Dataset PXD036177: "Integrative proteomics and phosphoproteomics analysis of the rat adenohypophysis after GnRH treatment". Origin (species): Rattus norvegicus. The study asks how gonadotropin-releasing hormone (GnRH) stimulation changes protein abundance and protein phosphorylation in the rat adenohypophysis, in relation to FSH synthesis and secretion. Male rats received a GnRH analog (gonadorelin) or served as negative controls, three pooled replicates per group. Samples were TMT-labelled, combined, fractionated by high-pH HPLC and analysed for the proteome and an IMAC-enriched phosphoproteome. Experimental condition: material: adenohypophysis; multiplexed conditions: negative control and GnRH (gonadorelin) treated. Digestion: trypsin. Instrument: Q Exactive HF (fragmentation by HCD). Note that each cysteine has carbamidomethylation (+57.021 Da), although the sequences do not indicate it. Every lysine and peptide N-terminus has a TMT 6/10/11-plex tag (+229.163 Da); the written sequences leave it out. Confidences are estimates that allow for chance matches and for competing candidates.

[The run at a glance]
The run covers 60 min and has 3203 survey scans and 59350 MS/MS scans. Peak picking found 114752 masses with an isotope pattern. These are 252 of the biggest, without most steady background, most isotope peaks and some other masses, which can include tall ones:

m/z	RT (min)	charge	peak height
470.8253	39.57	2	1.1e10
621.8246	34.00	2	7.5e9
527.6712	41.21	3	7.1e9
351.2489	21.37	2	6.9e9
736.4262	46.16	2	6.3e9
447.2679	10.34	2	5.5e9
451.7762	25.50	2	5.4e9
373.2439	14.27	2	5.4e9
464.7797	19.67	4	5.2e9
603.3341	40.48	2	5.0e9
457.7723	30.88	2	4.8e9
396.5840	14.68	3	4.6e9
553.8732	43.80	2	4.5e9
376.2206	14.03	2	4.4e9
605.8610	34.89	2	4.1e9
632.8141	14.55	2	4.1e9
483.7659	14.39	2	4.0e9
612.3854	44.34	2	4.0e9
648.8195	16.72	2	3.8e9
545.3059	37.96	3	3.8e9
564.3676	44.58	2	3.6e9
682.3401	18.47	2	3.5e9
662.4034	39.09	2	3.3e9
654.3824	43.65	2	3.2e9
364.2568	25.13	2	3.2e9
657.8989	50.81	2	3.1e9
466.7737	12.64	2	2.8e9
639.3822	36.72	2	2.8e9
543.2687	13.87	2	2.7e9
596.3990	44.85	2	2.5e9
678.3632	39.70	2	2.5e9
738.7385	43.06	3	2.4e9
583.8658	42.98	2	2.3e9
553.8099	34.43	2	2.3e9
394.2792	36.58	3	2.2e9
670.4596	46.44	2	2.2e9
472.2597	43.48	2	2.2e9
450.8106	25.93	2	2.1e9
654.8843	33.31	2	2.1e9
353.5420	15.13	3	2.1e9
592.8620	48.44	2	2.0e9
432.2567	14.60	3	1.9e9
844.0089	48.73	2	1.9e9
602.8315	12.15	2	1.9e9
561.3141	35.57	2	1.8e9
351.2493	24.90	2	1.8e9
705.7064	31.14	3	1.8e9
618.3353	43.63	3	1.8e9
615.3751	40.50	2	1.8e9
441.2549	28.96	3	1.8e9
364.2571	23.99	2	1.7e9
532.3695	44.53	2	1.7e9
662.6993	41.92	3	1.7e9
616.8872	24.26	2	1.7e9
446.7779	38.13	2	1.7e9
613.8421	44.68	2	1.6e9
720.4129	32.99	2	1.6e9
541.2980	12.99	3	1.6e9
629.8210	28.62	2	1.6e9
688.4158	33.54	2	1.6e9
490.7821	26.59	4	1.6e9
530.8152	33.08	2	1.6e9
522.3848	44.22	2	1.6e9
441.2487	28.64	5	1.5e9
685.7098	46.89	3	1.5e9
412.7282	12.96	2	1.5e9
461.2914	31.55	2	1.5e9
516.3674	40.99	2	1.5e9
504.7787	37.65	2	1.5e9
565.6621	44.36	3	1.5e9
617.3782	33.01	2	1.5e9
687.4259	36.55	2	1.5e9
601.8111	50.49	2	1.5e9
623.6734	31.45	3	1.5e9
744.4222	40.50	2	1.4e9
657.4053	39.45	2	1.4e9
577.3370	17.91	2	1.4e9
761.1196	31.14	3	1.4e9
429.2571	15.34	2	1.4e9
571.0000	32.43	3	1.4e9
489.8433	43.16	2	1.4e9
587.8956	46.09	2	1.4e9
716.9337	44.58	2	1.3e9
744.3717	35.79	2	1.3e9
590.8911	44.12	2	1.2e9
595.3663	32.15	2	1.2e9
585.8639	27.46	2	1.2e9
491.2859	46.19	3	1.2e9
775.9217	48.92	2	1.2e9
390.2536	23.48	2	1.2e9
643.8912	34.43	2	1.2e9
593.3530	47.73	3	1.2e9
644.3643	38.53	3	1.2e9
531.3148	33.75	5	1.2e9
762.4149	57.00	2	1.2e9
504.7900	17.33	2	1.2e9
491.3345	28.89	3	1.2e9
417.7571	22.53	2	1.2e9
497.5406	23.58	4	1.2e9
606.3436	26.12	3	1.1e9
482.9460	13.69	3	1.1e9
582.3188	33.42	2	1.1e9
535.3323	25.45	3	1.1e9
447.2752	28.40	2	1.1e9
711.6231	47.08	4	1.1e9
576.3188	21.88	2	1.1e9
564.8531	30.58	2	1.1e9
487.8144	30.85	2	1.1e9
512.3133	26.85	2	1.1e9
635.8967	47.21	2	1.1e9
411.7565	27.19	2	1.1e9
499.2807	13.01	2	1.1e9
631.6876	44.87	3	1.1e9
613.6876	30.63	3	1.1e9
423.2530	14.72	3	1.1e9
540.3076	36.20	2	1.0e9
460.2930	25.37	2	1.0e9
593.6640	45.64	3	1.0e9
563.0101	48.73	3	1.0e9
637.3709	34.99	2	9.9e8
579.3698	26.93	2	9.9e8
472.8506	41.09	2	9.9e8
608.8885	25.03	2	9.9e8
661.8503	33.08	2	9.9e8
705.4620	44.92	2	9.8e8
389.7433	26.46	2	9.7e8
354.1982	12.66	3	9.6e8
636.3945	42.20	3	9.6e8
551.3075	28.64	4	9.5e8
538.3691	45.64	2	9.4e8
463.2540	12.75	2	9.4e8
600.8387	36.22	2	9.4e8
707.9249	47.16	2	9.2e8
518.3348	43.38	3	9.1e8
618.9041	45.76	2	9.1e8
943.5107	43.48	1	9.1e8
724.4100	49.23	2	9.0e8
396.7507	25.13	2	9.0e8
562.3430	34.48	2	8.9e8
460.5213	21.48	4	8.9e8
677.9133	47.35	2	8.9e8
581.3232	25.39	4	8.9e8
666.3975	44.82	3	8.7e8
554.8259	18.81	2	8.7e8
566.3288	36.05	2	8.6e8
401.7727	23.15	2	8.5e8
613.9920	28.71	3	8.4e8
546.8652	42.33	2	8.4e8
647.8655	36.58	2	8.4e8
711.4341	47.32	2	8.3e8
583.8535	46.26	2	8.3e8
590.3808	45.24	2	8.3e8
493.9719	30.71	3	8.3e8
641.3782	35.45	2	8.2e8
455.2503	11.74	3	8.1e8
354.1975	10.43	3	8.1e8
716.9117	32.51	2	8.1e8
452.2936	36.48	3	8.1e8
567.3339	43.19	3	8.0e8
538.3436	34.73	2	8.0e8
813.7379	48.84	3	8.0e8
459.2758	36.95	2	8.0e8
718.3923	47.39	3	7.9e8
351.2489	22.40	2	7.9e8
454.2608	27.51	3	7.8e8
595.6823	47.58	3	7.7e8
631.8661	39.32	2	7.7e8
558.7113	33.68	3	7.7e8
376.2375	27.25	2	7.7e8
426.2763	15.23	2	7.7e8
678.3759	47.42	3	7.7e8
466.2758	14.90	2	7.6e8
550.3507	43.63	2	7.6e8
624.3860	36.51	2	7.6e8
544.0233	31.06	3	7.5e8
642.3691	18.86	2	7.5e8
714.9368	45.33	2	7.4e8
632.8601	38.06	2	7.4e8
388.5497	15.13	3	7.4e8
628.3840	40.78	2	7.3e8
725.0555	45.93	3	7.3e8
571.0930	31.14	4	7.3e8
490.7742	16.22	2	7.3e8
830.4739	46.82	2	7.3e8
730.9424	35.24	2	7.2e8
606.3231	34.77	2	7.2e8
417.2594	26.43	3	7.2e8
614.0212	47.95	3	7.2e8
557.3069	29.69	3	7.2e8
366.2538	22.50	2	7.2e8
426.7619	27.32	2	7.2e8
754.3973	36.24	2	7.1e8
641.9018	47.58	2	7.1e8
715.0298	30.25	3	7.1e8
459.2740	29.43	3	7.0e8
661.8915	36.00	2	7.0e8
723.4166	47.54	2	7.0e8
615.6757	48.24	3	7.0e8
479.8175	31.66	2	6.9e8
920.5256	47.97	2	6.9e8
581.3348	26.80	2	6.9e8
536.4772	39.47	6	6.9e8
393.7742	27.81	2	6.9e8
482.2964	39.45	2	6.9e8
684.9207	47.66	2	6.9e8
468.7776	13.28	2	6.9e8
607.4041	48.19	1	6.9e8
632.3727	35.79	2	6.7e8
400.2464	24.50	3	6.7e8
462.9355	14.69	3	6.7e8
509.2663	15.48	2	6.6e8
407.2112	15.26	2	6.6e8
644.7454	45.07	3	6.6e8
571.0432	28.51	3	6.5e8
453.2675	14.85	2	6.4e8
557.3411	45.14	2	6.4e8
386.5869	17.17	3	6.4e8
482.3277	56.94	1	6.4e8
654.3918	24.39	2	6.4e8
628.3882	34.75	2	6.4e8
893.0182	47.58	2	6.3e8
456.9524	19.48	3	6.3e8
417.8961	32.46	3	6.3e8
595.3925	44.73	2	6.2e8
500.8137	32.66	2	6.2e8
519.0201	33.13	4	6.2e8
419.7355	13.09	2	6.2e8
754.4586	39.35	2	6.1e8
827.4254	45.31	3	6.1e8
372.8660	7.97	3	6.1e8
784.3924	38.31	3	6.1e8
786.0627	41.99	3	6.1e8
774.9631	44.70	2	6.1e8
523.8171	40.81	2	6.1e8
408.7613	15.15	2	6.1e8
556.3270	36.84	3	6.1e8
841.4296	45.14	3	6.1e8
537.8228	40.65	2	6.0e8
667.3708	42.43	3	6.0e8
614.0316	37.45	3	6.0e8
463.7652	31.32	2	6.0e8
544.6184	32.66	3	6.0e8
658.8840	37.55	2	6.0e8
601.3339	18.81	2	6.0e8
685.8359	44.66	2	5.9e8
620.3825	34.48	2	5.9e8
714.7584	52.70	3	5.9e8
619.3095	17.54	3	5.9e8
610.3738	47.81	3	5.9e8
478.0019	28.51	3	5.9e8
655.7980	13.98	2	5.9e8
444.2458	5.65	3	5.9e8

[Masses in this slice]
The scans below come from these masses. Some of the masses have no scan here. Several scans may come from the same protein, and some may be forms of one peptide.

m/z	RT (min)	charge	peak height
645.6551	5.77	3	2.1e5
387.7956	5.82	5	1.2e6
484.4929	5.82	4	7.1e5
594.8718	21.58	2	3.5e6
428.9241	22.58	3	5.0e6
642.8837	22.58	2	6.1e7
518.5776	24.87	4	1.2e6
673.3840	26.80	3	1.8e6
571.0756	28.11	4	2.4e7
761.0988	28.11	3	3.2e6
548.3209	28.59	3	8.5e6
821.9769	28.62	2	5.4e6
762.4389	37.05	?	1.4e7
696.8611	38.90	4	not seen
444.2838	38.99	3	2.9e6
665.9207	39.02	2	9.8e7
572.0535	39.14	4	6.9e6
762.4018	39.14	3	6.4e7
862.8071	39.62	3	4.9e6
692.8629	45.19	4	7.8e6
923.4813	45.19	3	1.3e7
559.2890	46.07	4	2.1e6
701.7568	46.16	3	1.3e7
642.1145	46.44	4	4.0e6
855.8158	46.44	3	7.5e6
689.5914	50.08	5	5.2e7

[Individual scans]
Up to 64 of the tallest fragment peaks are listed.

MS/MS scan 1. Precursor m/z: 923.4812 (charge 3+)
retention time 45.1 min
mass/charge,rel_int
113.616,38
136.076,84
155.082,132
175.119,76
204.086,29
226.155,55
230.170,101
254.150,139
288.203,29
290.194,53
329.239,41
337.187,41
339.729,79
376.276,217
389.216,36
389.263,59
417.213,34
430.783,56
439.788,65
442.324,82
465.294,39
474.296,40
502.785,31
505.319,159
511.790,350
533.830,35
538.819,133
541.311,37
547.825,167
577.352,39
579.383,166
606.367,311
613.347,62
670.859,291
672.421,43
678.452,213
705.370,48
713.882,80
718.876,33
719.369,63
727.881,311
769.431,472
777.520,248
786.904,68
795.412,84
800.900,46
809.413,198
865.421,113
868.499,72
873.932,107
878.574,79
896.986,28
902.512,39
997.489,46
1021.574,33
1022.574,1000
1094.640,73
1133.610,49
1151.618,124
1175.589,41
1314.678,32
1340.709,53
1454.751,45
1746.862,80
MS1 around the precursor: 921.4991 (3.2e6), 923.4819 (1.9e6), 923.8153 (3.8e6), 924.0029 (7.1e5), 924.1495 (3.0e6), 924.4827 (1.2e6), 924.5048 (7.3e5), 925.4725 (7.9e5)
First choice: VIHVVTSEMDNYEPGVYTEK
How sure: firm
Source protein: Catenin alpha-1 (Ctnna1, Q5U302)
What each peak is: 136.076: immonium Y, 155.082: int PG, 230.170: whole tag, 254.150: int PGV, 290.194: b_3^2, 329.239: b_1, 339.729: b_4^2, 376.276: y_1, 389.263: b_5^2, 417.213: int PGVY, 430.783: b_6-H2O^2, 439.788: b_6^2, 442.324: b_2, 474.296: b_7-H2O^2, 502.785: y_7-H2O^2, 505.319: y_2, 511.790: y_7^2, 538.819: b_8-H2O^2, 547.825: b_8^2, 579.383: b_3, 606.367: y_3, 613.347: b_9^2, 670.859: b_10^2, 678.452: b_4, 718.876: b_11-H2O^2, 719.369: b_11-NH3^2, 727.881: b_11^2, 769.431: y_4, 777.520: b_5, 800.900: b_12-NH3^2, 809.413: b_12^2, 865.421: b_13-NH3^2, 868.499: y_5, 873.932: b_13^2, 878.574: b_6, 1022.574: y_7, 1094.640: b_8, 1133.610: y_8-H2O, 1151.618: y_8, 1314.678: y_9, 1340.709: b_10, 1454.751: b_11, 1746.862: b_13

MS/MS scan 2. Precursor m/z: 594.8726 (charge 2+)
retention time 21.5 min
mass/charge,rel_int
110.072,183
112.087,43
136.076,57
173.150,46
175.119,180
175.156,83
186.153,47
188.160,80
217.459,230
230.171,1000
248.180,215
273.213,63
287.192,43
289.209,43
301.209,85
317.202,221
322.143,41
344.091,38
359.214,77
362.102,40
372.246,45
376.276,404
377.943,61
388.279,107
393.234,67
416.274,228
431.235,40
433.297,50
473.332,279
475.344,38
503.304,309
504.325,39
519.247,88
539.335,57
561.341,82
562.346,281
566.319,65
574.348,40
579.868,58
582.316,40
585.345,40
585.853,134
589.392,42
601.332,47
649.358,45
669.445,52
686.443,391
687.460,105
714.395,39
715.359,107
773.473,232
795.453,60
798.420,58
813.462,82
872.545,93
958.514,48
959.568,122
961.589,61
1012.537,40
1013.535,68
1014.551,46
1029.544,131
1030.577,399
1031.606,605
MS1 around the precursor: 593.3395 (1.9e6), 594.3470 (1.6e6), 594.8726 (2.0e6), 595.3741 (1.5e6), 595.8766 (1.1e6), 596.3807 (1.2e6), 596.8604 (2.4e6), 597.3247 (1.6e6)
First choice: SVSPGGVK
How sure: firm
Source protein: Erythrocyte membrane protein band 4.1-like 3 (Epb41l3, A6KF70)
What each peak is: 230.171: whole tag, 289.209: a_1, 317.202: b_1, 376.276: y_1, 388.279: a_2, 416.274: b_2, 475.344: y_2, 503.304: b_3, 589.392: y_4, 686.443: y_5, 714.395: b_6, 773.473: y_6, 795.453: b_7-H2O, 813.462: b_7, 872.545: y_7

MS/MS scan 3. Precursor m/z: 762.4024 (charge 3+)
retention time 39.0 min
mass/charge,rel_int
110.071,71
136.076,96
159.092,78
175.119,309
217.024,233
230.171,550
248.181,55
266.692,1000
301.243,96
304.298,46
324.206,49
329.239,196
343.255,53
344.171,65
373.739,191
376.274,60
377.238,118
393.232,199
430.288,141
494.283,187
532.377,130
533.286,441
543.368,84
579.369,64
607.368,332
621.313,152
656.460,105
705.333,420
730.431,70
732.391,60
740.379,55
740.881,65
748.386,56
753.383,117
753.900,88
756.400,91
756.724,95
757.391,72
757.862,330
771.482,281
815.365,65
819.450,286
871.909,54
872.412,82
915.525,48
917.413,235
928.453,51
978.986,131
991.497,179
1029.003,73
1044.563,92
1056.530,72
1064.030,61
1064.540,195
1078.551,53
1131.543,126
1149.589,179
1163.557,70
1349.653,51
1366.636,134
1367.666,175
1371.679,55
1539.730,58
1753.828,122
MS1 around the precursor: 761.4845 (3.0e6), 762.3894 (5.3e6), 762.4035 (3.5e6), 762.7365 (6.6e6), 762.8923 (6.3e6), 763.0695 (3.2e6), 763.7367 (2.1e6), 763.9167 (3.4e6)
First choice: VTLLDGSEYGCDVDKR
How sure: firm
Source protein: Erythrocyte membrane protein band 4.1-like 3 (Epb41l3, A6KF70)
What each peak is: 136.076: immonium Y, 175.119: y_1, 230.171: whole tag, 266.692: y_2^2, 301.243: a_1, 324.206: y_3^2, 329.239: b_1, 373.739: y_4^2, 430.288: b_2, 532.377: y_2, 543.368: b_3, 621.313: y_8^2, 656.460: b_4, 756.400: parent-H2O^3, 756.724: parent-NH3^3, 757.862: y_11^2, 771.482: b_5, 815.365: y_12^2, 871.909: y_13^2, 872.412: y_13^2 isotope, 915.525: b_7, 928.453: y_14^2, 978.986: y_15^2, 1044.563: b_8, 1078.551: y_7, 1539.730: b_12, 1753.828: b_14

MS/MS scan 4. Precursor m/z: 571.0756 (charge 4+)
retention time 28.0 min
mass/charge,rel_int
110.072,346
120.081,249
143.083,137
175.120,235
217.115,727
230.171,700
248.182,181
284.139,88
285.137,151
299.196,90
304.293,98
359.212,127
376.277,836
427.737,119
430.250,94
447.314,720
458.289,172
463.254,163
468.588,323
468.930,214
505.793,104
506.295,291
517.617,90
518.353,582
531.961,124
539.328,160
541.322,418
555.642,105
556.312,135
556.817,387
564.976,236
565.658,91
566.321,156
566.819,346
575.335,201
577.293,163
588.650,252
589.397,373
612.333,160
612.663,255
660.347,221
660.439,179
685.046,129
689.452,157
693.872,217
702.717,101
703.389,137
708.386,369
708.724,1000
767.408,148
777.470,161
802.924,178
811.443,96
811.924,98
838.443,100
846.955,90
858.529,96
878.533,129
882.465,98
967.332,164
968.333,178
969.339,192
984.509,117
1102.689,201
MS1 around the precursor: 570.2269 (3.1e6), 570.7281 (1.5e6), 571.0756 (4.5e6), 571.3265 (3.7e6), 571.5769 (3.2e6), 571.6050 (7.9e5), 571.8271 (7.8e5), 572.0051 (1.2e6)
First choice: EVSDKDRDFAAAAAK
How sure: firm
Source protein: Erythrocyte membrane protein band 4.1-like 3 (Epb41l3, A6KF70)
What each peak is: 120.081: immonium F, 143.083: int AA, 230.171: whole tag, 359.212: b_1, 376.277: y_1, 430.250: b_7^3, 447.314: y_2, 458.289: b_2, 468.588: b_8^3, 517.617: b_9^3, 518.353: y_3, 541.322: y_11^3, 564.976: b_11^3, 566.321: y_9-H2O^2, 566.819: b_6^2, 575.335: y_9^2, 588.650: b_12^3, 589.397: y_4, 612.333: b_13^3, 612.663: b_13^3 isotope, 660.347: b_4, 660.439: y_5, 693.872: b_8-NH3^2, 767.408: b_9-NH3^2, 802.924: b_10-NH3^2, 811.443: b_10^2, 838.443: b_11-NH3^2, 846.955: b_11^2, 878.533: y_7, 882.465: b_12^2

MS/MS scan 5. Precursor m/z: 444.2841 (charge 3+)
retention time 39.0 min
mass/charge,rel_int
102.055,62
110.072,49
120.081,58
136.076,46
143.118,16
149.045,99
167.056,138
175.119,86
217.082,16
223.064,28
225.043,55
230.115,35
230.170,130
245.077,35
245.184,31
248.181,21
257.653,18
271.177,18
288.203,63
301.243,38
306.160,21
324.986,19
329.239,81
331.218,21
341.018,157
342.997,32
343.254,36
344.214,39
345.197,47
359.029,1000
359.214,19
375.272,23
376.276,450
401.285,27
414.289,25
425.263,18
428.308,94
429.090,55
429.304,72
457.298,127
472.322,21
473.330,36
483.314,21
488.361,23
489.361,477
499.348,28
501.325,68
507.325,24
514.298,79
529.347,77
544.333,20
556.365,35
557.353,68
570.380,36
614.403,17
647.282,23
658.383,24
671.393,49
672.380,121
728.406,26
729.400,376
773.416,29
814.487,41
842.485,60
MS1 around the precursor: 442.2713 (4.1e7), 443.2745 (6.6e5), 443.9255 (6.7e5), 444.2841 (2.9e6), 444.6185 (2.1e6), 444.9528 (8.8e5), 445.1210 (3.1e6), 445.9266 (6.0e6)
First choice: VVEDGILK
How sure: firm
Source protein: Catenin alpha-1 (Ctnna1, Q5U302)
What each peak is: 102.055: immonium E, 230.170: whole tag, 245.184: y_2^2, 301.243: a_1, 329.239: b_1, 376.276: y_1, 428.308: b_2, 489.361: y_2, 557.353: b_3, 672.380: b_4, 729.400: b_5, 814.487: a_6, 842.485: b_6

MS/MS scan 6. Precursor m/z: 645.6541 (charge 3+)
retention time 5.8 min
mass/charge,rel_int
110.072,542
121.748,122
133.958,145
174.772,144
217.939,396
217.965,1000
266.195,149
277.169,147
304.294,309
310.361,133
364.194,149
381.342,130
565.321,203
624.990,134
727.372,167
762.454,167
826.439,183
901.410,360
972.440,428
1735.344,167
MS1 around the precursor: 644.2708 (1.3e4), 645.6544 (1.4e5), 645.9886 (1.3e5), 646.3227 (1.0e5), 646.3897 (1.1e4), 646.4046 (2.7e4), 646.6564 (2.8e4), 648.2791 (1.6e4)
First choice: HVM(+15.99)NVHASGDASHTAR
How sure: good
Source protein: Erythrocyte membrane protein band 4.1-like 3 (Epb41l3, A6KF70)
What each peak is: 110.072: immonium H, 364.194: b_4^2, 727.372: b_4, 826.439: b_5, 901.410: y_9, 972.440: y_10

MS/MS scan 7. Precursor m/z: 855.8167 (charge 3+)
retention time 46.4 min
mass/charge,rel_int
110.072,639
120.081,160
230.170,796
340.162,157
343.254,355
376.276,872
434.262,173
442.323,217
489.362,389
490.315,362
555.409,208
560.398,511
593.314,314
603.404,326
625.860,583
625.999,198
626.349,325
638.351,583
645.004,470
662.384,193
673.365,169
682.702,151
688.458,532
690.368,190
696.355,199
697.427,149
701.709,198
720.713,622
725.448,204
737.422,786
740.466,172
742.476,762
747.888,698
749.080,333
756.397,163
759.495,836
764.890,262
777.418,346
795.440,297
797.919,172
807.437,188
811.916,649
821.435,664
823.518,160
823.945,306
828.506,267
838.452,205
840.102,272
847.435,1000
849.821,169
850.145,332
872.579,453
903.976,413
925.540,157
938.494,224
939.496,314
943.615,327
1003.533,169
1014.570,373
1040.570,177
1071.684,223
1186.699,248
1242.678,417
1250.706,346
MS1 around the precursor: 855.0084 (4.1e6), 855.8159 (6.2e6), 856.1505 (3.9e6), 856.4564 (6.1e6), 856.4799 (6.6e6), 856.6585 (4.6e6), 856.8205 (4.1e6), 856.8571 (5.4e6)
First choice: IVITGDADIDHDQALAQAIK
How sure: firm
Source protein: Erythrocyte membrane protein band 4.1-like 3 (Epb41l3, A6KF70)
What each peak is: 110.072: immonium H, 230.170: whole tag, 343.254: b_1, 376.276: y_1, 442.323: b_2, 489.362: y_2, 555.409: b_3, 560.398: y_3, 662.384: y_10^2, 688.458: y_4, 690.368: b_11^2, 747.888: b_12^2, 759.495: y_5, 811.916: b_13^2, 828.506: b_6, 847.435: b_14^2, 849.821: parent-H2O^3, 850.145: parent-NH3^3, 872.579: y_6, 903.976: b_15^2, 939.496: b_16^2, 943.615: y_7, 1003.533: b_17^2, 1014.570: b_8, 1071.684: y_8, 1186.699: y_9, 1242.678: b_10

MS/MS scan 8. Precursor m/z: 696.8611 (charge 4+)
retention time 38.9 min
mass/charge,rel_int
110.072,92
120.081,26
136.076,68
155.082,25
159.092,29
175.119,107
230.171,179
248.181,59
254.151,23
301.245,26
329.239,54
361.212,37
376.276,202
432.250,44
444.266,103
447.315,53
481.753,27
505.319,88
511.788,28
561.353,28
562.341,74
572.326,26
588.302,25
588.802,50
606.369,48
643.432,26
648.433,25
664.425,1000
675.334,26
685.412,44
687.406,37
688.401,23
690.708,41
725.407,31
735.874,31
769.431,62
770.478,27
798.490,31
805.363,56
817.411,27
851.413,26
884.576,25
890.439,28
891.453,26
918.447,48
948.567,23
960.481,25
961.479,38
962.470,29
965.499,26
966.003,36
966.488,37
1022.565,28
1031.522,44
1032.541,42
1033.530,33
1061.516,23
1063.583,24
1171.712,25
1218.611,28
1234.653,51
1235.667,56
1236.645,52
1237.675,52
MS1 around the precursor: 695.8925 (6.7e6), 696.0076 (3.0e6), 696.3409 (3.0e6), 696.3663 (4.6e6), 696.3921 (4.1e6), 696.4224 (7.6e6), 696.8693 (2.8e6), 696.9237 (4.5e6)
Relative to scan 1, this peptide measures about 15.99 Da heavier. The peaks in common include scan 1's b_1, y_1, y_2, y_3, y_4, y_7 and y_7^2. Moved by the same mass, divided by the ion's charge: that scan's b_11^2 to 735.874, b_12^2 to 817.411.
First choice: VIHVVTSEM(+15.99)DNYEPGVYTEK
How sure: good
Source protein: Catenin alpha-1 (Ctnna1, Q5U302)
What each peak is: 110.072: immonium H, 136.076: immonium Y, 230.171: whole tag, 301.245: a_1, 329.239: b_1, 376.276: y_1, 505.319: y_2, 511.788: y_7^2, 606.369: y_3, 735.874: b_11^2, 769.431: y_4, 817.411: b_12^2, 1022.565: y_7

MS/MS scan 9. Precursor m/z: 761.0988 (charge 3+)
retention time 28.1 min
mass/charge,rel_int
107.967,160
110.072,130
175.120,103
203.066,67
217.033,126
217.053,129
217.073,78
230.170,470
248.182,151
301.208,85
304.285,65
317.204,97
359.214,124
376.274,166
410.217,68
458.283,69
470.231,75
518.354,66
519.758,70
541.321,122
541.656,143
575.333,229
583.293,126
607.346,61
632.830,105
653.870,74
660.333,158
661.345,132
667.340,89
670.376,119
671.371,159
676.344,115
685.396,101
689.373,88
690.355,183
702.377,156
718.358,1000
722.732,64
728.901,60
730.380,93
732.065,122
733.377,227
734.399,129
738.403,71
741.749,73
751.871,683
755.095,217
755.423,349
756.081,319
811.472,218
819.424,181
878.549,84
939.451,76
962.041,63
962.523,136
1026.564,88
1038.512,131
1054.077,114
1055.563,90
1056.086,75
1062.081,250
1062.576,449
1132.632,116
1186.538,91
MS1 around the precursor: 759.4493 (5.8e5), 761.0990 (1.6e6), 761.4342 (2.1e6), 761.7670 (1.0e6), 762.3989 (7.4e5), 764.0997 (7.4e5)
Same neutral mass as scan 4, at another charge and at about the same time. Shared peaks include that scan's b_1, b_2, b_4, y_1, y_3 and y_9^2.
First choice: EVSDKDRDFAAAAAK
How sure: firm
Source protein: Erythrocyte membrane protein band 4.1-like 3 (Epb41l3, A6KF70)
What each peak is: 230.170: whole tag, 359.214: b_1, 376.274: y_1, 458.283: b_2, 518.354: y_3, 575.333: y_9^2, 660.333: b_4, 702.377: b_8^2, 755.095: parent-H2O^3, 755.423: parent-NH3^3, 811.472: y_11^2, 962.041: y_14^2, 1132.632: b_6

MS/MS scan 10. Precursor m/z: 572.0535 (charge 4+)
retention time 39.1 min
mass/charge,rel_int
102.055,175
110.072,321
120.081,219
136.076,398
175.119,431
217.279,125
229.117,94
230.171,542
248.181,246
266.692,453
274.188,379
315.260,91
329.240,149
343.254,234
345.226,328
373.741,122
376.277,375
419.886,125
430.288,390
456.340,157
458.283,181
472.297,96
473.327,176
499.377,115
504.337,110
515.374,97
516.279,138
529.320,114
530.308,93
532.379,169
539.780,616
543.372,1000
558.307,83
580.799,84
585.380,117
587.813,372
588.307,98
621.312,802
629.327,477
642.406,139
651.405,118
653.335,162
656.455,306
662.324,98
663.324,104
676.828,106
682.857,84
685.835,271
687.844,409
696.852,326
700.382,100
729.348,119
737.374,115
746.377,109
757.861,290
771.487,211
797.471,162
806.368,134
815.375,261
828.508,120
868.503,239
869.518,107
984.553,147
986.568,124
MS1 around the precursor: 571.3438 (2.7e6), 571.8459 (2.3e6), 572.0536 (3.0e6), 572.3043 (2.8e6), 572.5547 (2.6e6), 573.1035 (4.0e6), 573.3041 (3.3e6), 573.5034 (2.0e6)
The same neutral mass as scan 3, at another charge and at about the same time. Recurring here: that scan's b_5, y_1, y_2, y_2^2, y_4^2, y_8^2, y_11^2 and y_12^2.
First choice: VTLLDGSEYGCDVDKR
How sure: firm
Source protein: Erythrocyte membrane protein band 4.1-like 3 (Epb41l3, A6KF70)
What each peak is: 102.055: immonium E, 136.076: immonium Y, 175.119: y_1, 229.117: int LD, 230.171: whole tag, 266.692: y_2^2, 329.240: b_1, 373.741: y_4^2, 430.288: b_2, 515.374: a_3, 532.379: y_2, 539.780: y_7^2, 543.372: b_3, 621.312: y_8^2, 656.455: b_4, 676.828: y_9-H2O^2, 685.835: y_9^2, 729.348: y_10^2, 757.861: y_11^2, 771.487: b_5, 806.368: y_12-H2O^2, 815.375: y_12^2, 828.508: b_6

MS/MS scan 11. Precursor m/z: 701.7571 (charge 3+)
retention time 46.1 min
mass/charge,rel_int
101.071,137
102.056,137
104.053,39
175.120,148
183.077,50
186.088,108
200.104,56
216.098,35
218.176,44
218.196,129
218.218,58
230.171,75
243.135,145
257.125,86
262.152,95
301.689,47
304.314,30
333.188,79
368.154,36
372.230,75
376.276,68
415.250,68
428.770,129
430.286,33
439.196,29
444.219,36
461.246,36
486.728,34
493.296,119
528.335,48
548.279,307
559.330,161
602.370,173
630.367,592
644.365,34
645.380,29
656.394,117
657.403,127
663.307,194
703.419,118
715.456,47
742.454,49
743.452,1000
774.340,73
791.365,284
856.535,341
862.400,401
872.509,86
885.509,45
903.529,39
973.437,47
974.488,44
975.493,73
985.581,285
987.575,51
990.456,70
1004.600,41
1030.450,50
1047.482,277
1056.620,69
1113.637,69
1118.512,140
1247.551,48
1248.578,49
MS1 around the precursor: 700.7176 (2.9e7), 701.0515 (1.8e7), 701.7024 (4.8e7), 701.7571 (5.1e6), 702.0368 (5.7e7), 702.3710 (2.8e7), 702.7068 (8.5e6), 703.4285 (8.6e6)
First choice: VISQTNLITTVTPEK isolated at M+1
How sure: firm
Source protein: Erythrocyte membrane protein band 4.1-like 3 (Epb41l3, A6KF70)
What each peak is: 101.071: immonium Q, 102.056: immonium E, 230.171: whole tag, 301.689: y_3^2, 376.276: y_1, 559.330: y_8^2, 602.370: y_3, 657.403: b_4, 703.419: y_4, 872.509: b_6, 885.509: y_6-H2O, 903.529: y_6, 985.581: b_7, 987.575: y_7-NH3, 1004.600: y_7

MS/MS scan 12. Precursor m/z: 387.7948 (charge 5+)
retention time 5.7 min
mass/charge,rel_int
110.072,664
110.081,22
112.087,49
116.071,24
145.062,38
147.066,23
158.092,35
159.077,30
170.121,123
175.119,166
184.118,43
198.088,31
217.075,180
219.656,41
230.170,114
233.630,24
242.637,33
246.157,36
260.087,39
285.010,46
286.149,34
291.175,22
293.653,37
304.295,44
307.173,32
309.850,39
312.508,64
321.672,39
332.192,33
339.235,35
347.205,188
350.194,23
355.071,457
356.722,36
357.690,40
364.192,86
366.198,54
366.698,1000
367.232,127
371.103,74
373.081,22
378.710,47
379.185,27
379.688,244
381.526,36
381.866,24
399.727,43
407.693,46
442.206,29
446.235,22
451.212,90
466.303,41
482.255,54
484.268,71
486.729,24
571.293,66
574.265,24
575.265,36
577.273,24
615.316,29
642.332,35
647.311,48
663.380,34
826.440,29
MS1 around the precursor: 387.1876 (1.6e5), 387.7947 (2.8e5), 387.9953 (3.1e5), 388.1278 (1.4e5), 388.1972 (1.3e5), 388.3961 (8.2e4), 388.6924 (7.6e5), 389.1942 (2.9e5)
First choice: HVM(+15.99)NVHASGDASHTAR
How sure: firm
Source protein: Erythrocyte membrane protein band 4.1-like 3 (Epb41l3, A6KF70)
What each peak is: 110.072: immonium H, 112.087: immonium R-NH3, 158.092: y_1-NH3, 175.119: y_1, 184.118: b_1^2, 230.170: whole tag, 233.630: y_4-H2O^2, 242.637: y_4^2, 246.157: y_2, 260.087: int SGD, 286.149: y_5^2, 307.173: b_3^2, 321.672: y_6^2, 339.235: a_1, 347.205: y_3, 364.192: b_4^2, 367.232: b_1, 379.185: y_7^2, 407.693: y_8^2, 442.206: y_9-H2O^2, 451.212: y_9^2, 466.303: b_2, 482.255: b_6^2, 484.268: y_4, 486.729: y_10^2, 571.293: y_5, 642.332: y_6, 647.311: b_10^2, 663.380: b_4-CH4SO, 826.440: b_5

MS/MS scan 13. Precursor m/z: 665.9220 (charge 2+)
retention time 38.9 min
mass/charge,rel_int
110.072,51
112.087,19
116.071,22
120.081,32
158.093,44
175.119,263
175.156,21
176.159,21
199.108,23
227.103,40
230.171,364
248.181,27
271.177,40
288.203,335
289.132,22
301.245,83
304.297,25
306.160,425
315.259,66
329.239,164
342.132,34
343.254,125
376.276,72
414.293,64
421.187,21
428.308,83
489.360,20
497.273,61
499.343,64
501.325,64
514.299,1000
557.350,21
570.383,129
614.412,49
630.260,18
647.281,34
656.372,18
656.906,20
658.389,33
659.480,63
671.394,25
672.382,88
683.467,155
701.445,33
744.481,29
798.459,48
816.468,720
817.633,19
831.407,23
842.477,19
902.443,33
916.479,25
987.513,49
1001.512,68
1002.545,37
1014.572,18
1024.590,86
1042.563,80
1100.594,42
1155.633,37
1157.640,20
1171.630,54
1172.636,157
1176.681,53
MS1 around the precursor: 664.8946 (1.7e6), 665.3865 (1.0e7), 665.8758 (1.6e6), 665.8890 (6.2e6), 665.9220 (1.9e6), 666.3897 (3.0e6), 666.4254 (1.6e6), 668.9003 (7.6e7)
The same neutral mass as scan 5, in a different charge state and at about the same time. Recurring here: that scan's b_1, b_2, b_3, b_4, b_6, y_1 and y_2.
First choice: VVEDGILK
How sure: good
Source protein: Catenin alpha-1 (Ctnna1, Q5U302)
What each peak is: 230.171: whole tag, 301.245: a_1, 329.239: b_1, 376.276: y_1, 428.308: b_2, 489.360: y_2, 557.350: b_3, 672.382: b_4, 842.477: b_6

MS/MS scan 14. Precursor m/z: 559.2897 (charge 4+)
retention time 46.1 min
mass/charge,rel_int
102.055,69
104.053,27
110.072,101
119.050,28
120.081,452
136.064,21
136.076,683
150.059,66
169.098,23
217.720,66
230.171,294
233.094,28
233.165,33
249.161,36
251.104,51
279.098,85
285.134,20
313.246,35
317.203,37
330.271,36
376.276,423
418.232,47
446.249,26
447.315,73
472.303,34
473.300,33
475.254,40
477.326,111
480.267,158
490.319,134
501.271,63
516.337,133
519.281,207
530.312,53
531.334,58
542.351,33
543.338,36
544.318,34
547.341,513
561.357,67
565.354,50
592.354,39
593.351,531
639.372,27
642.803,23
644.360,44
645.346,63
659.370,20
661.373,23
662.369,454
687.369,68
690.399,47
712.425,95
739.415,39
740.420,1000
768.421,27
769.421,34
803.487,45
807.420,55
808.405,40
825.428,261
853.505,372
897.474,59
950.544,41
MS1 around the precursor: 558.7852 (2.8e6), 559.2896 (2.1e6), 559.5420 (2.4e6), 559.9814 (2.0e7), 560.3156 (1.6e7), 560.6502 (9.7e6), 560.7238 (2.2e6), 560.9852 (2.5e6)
First choice: GMTPAEAEMHFLENAK
How sure: firm
Source protein: Erythrocyte membrane protein band 4.1-like 3 (Epb41l3, A6KF70)
What each peak is: 102.055: immonium E, 104.053: immonium M, 110.072: immonium H, 120.081: immonium F, 230.171: whole tag, 376.276: y_1, 418.232: b_2, 447.315: y_2, 501.271: b_3-H2O, 519.281: b_3, 544.318: y_7^2, 561.357: y_3, 642.803: b_10^2, 687.369: b_5, 690.399: y_4, 803.487: y_5, 950.544: y_6

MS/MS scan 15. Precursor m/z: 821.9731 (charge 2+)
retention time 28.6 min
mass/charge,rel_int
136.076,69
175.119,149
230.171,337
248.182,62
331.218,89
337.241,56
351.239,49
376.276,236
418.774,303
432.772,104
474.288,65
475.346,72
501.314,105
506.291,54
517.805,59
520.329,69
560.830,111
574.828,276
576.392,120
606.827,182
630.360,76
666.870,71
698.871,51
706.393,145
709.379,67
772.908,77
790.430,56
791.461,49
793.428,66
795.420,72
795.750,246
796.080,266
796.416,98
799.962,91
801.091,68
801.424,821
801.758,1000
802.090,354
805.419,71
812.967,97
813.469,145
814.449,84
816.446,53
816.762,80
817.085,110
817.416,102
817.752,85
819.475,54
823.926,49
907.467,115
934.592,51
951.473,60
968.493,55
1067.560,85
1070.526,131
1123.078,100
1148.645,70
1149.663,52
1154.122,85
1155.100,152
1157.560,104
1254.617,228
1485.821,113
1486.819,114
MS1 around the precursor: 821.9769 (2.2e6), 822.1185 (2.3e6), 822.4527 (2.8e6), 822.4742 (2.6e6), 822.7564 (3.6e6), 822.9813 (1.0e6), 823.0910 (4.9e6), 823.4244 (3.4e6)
First choice: TYNTTSAVTVK
How sure: fair
Source protein: Large ribosomal subunit protein eL43 (Rpl37a, P61515), if the peptide is right
What each peak is: 136.076: immonium Y, 230.171: whole tag, 331.218: b_1, 376.276: y_1, 475.346: y_2, 576.392: y_3, 709.379: b_4, 812.967: parent-H2O^2, 813.469: parent-NH3^2, 934.592: y_7, 951.473: b_7-NH3, 968.493: b_7, 1067.560: b_8, 1149.663: y_9

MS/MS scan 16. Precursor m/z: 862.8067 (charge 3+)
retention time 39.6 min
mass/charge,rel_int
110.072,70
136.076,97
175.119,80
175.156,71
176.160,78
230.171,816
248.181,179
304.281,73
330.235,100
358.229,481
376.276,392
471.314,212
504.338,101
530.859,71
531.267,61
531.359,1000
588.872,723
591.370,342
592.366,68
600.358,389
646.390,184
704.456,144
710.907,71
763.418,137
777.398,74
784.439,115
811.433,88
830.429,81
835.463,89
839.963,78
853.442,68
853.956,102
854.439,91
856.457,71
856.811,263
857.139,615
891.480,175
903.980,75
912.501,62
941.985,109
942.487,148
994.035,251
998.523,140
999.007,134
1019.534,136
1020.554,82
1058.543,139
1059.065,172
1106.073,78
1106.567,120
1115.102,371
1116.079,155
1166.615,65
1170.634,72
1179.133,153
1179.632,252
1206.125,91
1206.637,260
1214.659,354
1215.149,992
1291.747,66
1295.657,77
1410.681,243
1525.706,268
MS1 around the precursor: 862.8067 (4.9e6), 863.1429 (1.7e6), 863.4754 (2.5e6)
First choice: QLEYQQFEDDKLSQK
How sure: firm
Source protein: Erythrocyte membrane protein band 4.1-like 3 (Epb41l3, A6KF70)
What each peak is: 136.076: immonium Y, 230.171: whole tag, 330.235: a_1, 358.229: b_1, 376.276: y_1, 471.314: b_2, 504.338: y_2, 531.359: y_5^2, 588.872: y_6^2, 591.370: y_3, 600.358: b_3, 646.390: y_7^2, 704.456: y_4, 710.907: y_8^2, 763.418: b_4, 784.439: y_9^2, 839.963: y_10-NH3^2, 856.811: parent-H2O^3, 857.139: parent-NH3^3, 891.480: b_5, 903.980: y_11-NH3^2, 912.501: y_11^2, 941.985: b_11^2, 942.487: b_11^2 isotope, 994.035: y_12^2, 998.523: b_12^2, 1019.534: b_6, 1058.543: y_13^2, 1106.073: b_14^2, 1106.567: y_14-NH3^2, 1115.102: y_14^2, 1166.615: b_7, 1291.747: y_7, 1295.657: b_8, 1410.681: b_9, 1525.706: b_10

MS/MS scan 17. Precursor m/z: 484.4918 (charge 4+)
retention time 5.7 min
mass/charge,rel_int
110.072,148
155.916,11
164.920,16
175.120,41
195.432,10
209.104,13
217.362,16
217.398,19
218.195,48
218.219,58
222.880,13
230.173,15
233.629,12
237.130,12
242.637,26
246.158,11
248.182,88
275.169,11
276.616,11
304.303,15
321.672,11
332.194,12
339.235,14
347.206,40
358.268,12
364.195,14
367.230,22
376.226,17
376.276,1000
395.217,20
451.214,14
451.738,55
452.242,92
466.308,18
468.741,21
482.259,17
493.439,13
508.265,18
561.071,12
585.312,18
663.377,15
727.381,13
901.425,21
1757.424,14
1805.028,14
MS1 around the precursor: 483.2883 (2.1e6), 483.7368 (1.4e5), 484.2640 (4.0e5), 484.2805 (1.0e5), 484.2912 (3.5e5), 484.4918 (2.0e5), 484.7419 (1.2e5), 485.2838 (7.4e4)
Same neutral mass as scan 12, in a different charge state and at about the same time. The peaks in common include scan 12's b_4^2, b_6^2, y_1, y_2, y_3, y_4^2, y_6^2 and y_9^2.
First choice: HVM(+15.99)NVHASGDASHTAR
How sure: firm
Source protein: Erythrocyte membrane protein band 4.1-like 3 (Epb41l3, A6KF70)
What each peak is: 110.072: immonium H, 175.120: y_1, 230.173: whole tag, 233.629: y_4-H2O^2, 242.637: y_4^2, 246.158: y_2, 321.672: y_6^2, 339.235: a_1, 347.206: y_3, 364.195: b_4^2, 367.230: b_1, 451.214: y_9^2, 466.308: b_2, 482.259: b_6^2, 727.381: b_4, 901.425: y_9

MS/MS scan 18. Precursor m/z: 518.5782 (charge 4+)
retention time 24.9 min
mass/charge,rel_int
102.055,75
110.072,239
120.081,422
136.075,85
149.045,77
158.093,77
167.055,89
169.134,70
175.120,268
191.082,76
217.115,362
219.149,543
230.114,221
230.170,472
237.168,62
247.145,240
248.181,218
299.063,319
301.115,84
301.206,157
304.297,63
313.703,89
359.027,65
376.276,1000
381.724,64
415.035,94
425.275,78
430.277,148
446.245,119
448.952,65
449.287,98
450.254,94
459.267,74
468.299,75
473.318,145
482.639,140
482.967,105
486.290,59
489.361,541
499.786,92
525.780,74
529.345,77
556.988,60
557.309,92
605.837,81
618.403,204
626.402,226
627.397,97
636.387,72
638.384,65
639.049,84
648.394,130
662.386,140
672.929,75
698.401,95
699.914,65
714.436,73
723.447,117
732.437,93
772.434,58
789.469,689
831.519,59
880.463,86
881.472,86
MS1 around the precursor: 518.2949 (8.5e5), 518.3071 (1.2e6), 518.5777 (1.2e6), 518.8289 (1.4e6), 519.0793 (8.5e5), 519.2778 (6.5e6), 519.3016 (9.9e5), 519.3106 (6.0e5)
First choice: KKAEEATPVAALR
How sure: good
Source protein: Erythrocyte membrane protein band 4.1-like 3 (Epb41l3, A6KF70)
What each peak is: 102.055: immonium E, 158.093: y_1-NH3, 175.120: y_1, 230.170: whole tag, 313.703: y_6^2, 425.275: b_5^3, 430.277: y_4, 448.952: b_6^3, 449.287: b_6^3 isotope, 482.639: b_7^3, 529.345: y_5, 626.402: y_6, 672.929: b_6^2, 714.436: b_7-H2O^2, 723.447: b_7^2

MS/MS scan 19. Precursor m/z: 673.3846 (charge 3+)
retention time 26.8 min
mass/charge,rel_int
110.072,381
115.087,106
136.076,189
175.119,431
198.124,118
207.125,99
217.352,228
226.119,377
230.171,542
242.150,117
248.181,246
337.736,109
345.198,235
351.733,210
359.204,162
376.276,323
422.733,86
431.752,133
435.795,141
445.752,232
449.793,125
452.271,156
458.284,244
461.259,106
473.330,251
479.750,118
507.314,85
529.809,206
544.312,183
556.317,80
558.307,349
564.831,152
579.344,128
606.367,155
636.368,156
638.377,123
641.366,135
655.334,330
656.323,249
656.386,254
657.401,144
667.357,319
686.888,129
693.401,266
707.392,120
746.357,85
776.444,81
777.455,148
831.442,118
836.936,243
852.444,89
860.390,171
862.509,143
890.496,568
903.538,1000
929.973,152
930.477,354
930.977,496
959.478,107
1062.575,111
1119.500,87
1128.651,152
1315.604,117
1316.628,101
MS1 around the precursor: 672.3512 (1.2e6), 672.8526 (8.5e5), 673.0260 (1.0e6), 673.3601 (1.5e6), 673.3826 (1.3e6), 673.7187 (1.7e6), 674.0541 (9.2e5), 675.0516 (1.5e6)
First choice: VEPTPHPQPLSTEK
How sure: firm
Source protein: Erythrocyte membrane protein band 4.1-like 3 (Epb41l3, A6KF70)
What each peak is: 110.072: immonium H, 230.171: whole tag, 376.276: y_1, 445.752: b_6^2, 452.271: y_6^2, 458.284: b_2, 556.317: y_8-NH3^2, 558.307: b_8^2, 564.831: y_8^2, 606.367: y_3, 638.377: b_4-H2O, 656.386: b_4, 693.401: y_4, 836.936: y_13-NH3^2, 890.496: b_6, 903.538: y_6, 1128.651: y_8

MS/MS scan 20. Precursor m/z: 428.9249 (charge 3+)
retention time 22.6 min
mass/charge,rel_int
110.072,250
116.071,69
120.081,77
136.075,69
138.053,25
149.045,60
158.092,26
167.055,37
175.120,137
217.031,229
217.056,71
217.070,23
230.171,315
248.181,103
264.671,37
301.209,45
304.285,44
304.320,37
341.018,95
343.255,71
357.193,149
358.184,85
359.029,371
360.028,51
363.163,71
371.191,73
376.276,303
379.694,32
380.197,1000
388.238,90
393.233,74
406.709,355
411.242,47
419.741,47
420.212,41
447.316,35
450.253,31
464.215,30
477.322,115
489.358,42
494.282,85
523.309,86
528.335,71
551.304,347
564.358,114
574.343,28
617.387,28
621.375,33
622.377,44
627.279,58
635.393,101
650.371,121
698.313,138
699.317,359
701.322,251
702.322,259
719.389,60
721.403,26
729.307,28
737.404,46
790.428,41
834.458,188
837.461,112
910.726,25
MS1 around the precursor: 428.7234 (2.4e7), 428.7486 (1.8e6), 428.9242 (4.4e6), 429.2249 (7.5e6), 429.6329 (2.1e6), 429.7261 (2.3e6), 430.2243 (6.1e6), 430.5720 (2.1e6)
First choice: ASYVASTK
How sure: firm
Source protein: Catenin alpha-1 (Ctnna1, Q5U302)
What each peak is: 136.075: immonium Y, 230.171: whole tag, 301.209: b_1, 376.276: y_1, 388.238: b_2, 477.322: y_2, 523.309: a_3, 551.304: b_3, 564.358: y_3, 617.387: y_4-H2O, 622.377: a_4, 635.393: y_4, 650.371: b_4, 721.403: b_5, 790.428: b_6-H2O

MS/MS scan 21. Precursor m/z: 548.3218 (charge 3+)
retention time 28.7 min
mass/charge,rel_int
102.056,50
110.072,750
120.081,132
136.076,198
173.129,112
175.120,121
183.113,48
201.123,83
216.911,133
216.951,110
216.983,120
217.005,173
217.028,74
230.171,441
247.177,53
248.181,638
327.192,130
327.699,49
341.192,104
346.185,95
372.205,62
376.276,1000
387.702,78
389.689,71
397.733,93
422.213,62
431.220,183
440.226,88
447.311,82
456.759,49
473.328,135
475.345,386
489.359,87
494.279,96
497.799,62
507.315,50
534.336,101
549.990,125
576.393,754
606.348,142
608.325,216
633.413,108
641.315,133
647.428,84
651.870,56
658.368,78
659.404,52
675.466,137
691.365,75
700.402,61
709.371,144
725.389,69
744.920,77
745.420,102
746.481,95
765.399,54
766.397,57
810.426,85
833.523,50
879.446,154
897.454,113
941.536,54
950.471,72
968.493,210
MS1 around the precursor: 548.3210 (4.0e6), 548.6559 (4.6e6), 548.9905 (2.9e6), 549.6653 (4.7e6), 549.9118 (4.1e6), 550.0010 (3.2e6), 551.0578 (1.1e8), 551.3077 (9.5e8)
First choice: TYNTTSAVTVK
How sure: firm
Source protein: Large ribosomal subunit protein eL43 (Rpl37a, P61515)
What each peak is: 136.076: immonium Y, 230.171: whole tag, 376.276: y_1, 475.345: y_2, 494.279: b_2, 576.393: y_3, 608.325: b_3, 675.466: y_4, 691.365: b_4-H2O, 709.371: b_4, 810.426: b_5, 833.523: y_6, 879.446: b_6-H2O, 897.454: b_6, 950.471: b_7-H2O, 968.493: b_7

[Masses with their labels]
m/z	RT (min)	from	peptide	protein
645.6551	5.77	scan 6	HVM(+15.99)NVHASGDASHTAR	Epb41l3
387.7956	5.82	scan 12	HVM(+15.99)NVHASGDASHTAR	Epb41l3
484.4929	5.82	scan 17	HVM(+15.99)NVHASGDASHTAR	Epb41l3
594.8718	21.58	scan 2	SVSPGGVK	Epb41l3
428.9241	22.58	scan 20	ASYVASTK	Ctnna1
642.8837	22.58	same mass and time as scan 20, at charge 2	ASYVASTK	Ctnna1
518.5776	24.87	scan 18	KKAEEATPVAALR	Epb41l3
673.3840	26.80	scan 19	VEPTPHPQPLSTEK	Epb41l3
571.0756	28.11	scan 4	EVSDKDRDFAAAAAK	Epb41l3
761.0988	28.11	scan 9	EVSDKDRDFAAAAAK	Epb41l3
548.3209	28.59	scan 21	TYNTTSAVTVK	Rpl37a
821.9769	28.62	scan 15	TYNTTSAVTVK (uncertain)	Rpl37a, if the peptide is right
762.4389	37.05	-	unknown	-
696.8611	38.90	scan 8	VIHVVTSEM(+15.99)DNYEPGVYTEK	Ctnna1
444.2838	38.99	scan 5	VVEDGILK	Ctnna1
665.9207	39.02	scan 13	VVEDGILK	Ctnna1
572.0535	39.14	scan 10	VTLLDGSEYGCDVDKR	Epb41l3
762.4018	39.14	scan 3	VTLLDGSEYGCDVDKR	Epb41l3
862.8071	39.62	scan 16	QLEYQQFEDDKLSQK	Epb41l3
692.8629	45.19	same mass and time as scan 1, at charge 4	VIHVVTSEMDNYEPGVYTEK	Ctnna1
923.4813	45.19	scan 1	VIHVVTSEMDNYEPGVYTEK	Ctnna1
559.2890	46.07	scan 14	GMTPAEAEMHFLENAK	Epb41l3
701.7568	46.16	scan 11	VISQTNLITTVTPEK isolated at M+1	Epb41l3
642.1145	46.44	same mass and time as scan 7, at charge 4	IVITGDADIDHDQALAQAIK	Epb41l3
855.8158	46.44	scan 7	IVITGDADIDHDQALAQAIK	Epb41l3
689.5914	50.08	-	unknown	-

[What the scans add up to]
- Scans 1, 5, 8, 13 and 20: 3 peptides of Catenin alpha-1 (Ctnna1, Q5U302). These scans cover residues 170-177, 568-587 and 851-858 of its 922 residues.
- Scans 2, 3, 4, 6, 7, 9, 10, 11, 12, 14, 16, 17, 18 and 19: 10 peptides of Erythrocyte membrane protein band 4.1-like 3 (Epb41l3, A6KF70). These scans cover residues 64-93, 117-132, 279-294, 479-493, 507-519, 853-866, 878-893, 978-985 and 1057-1076 of its 1105 residues.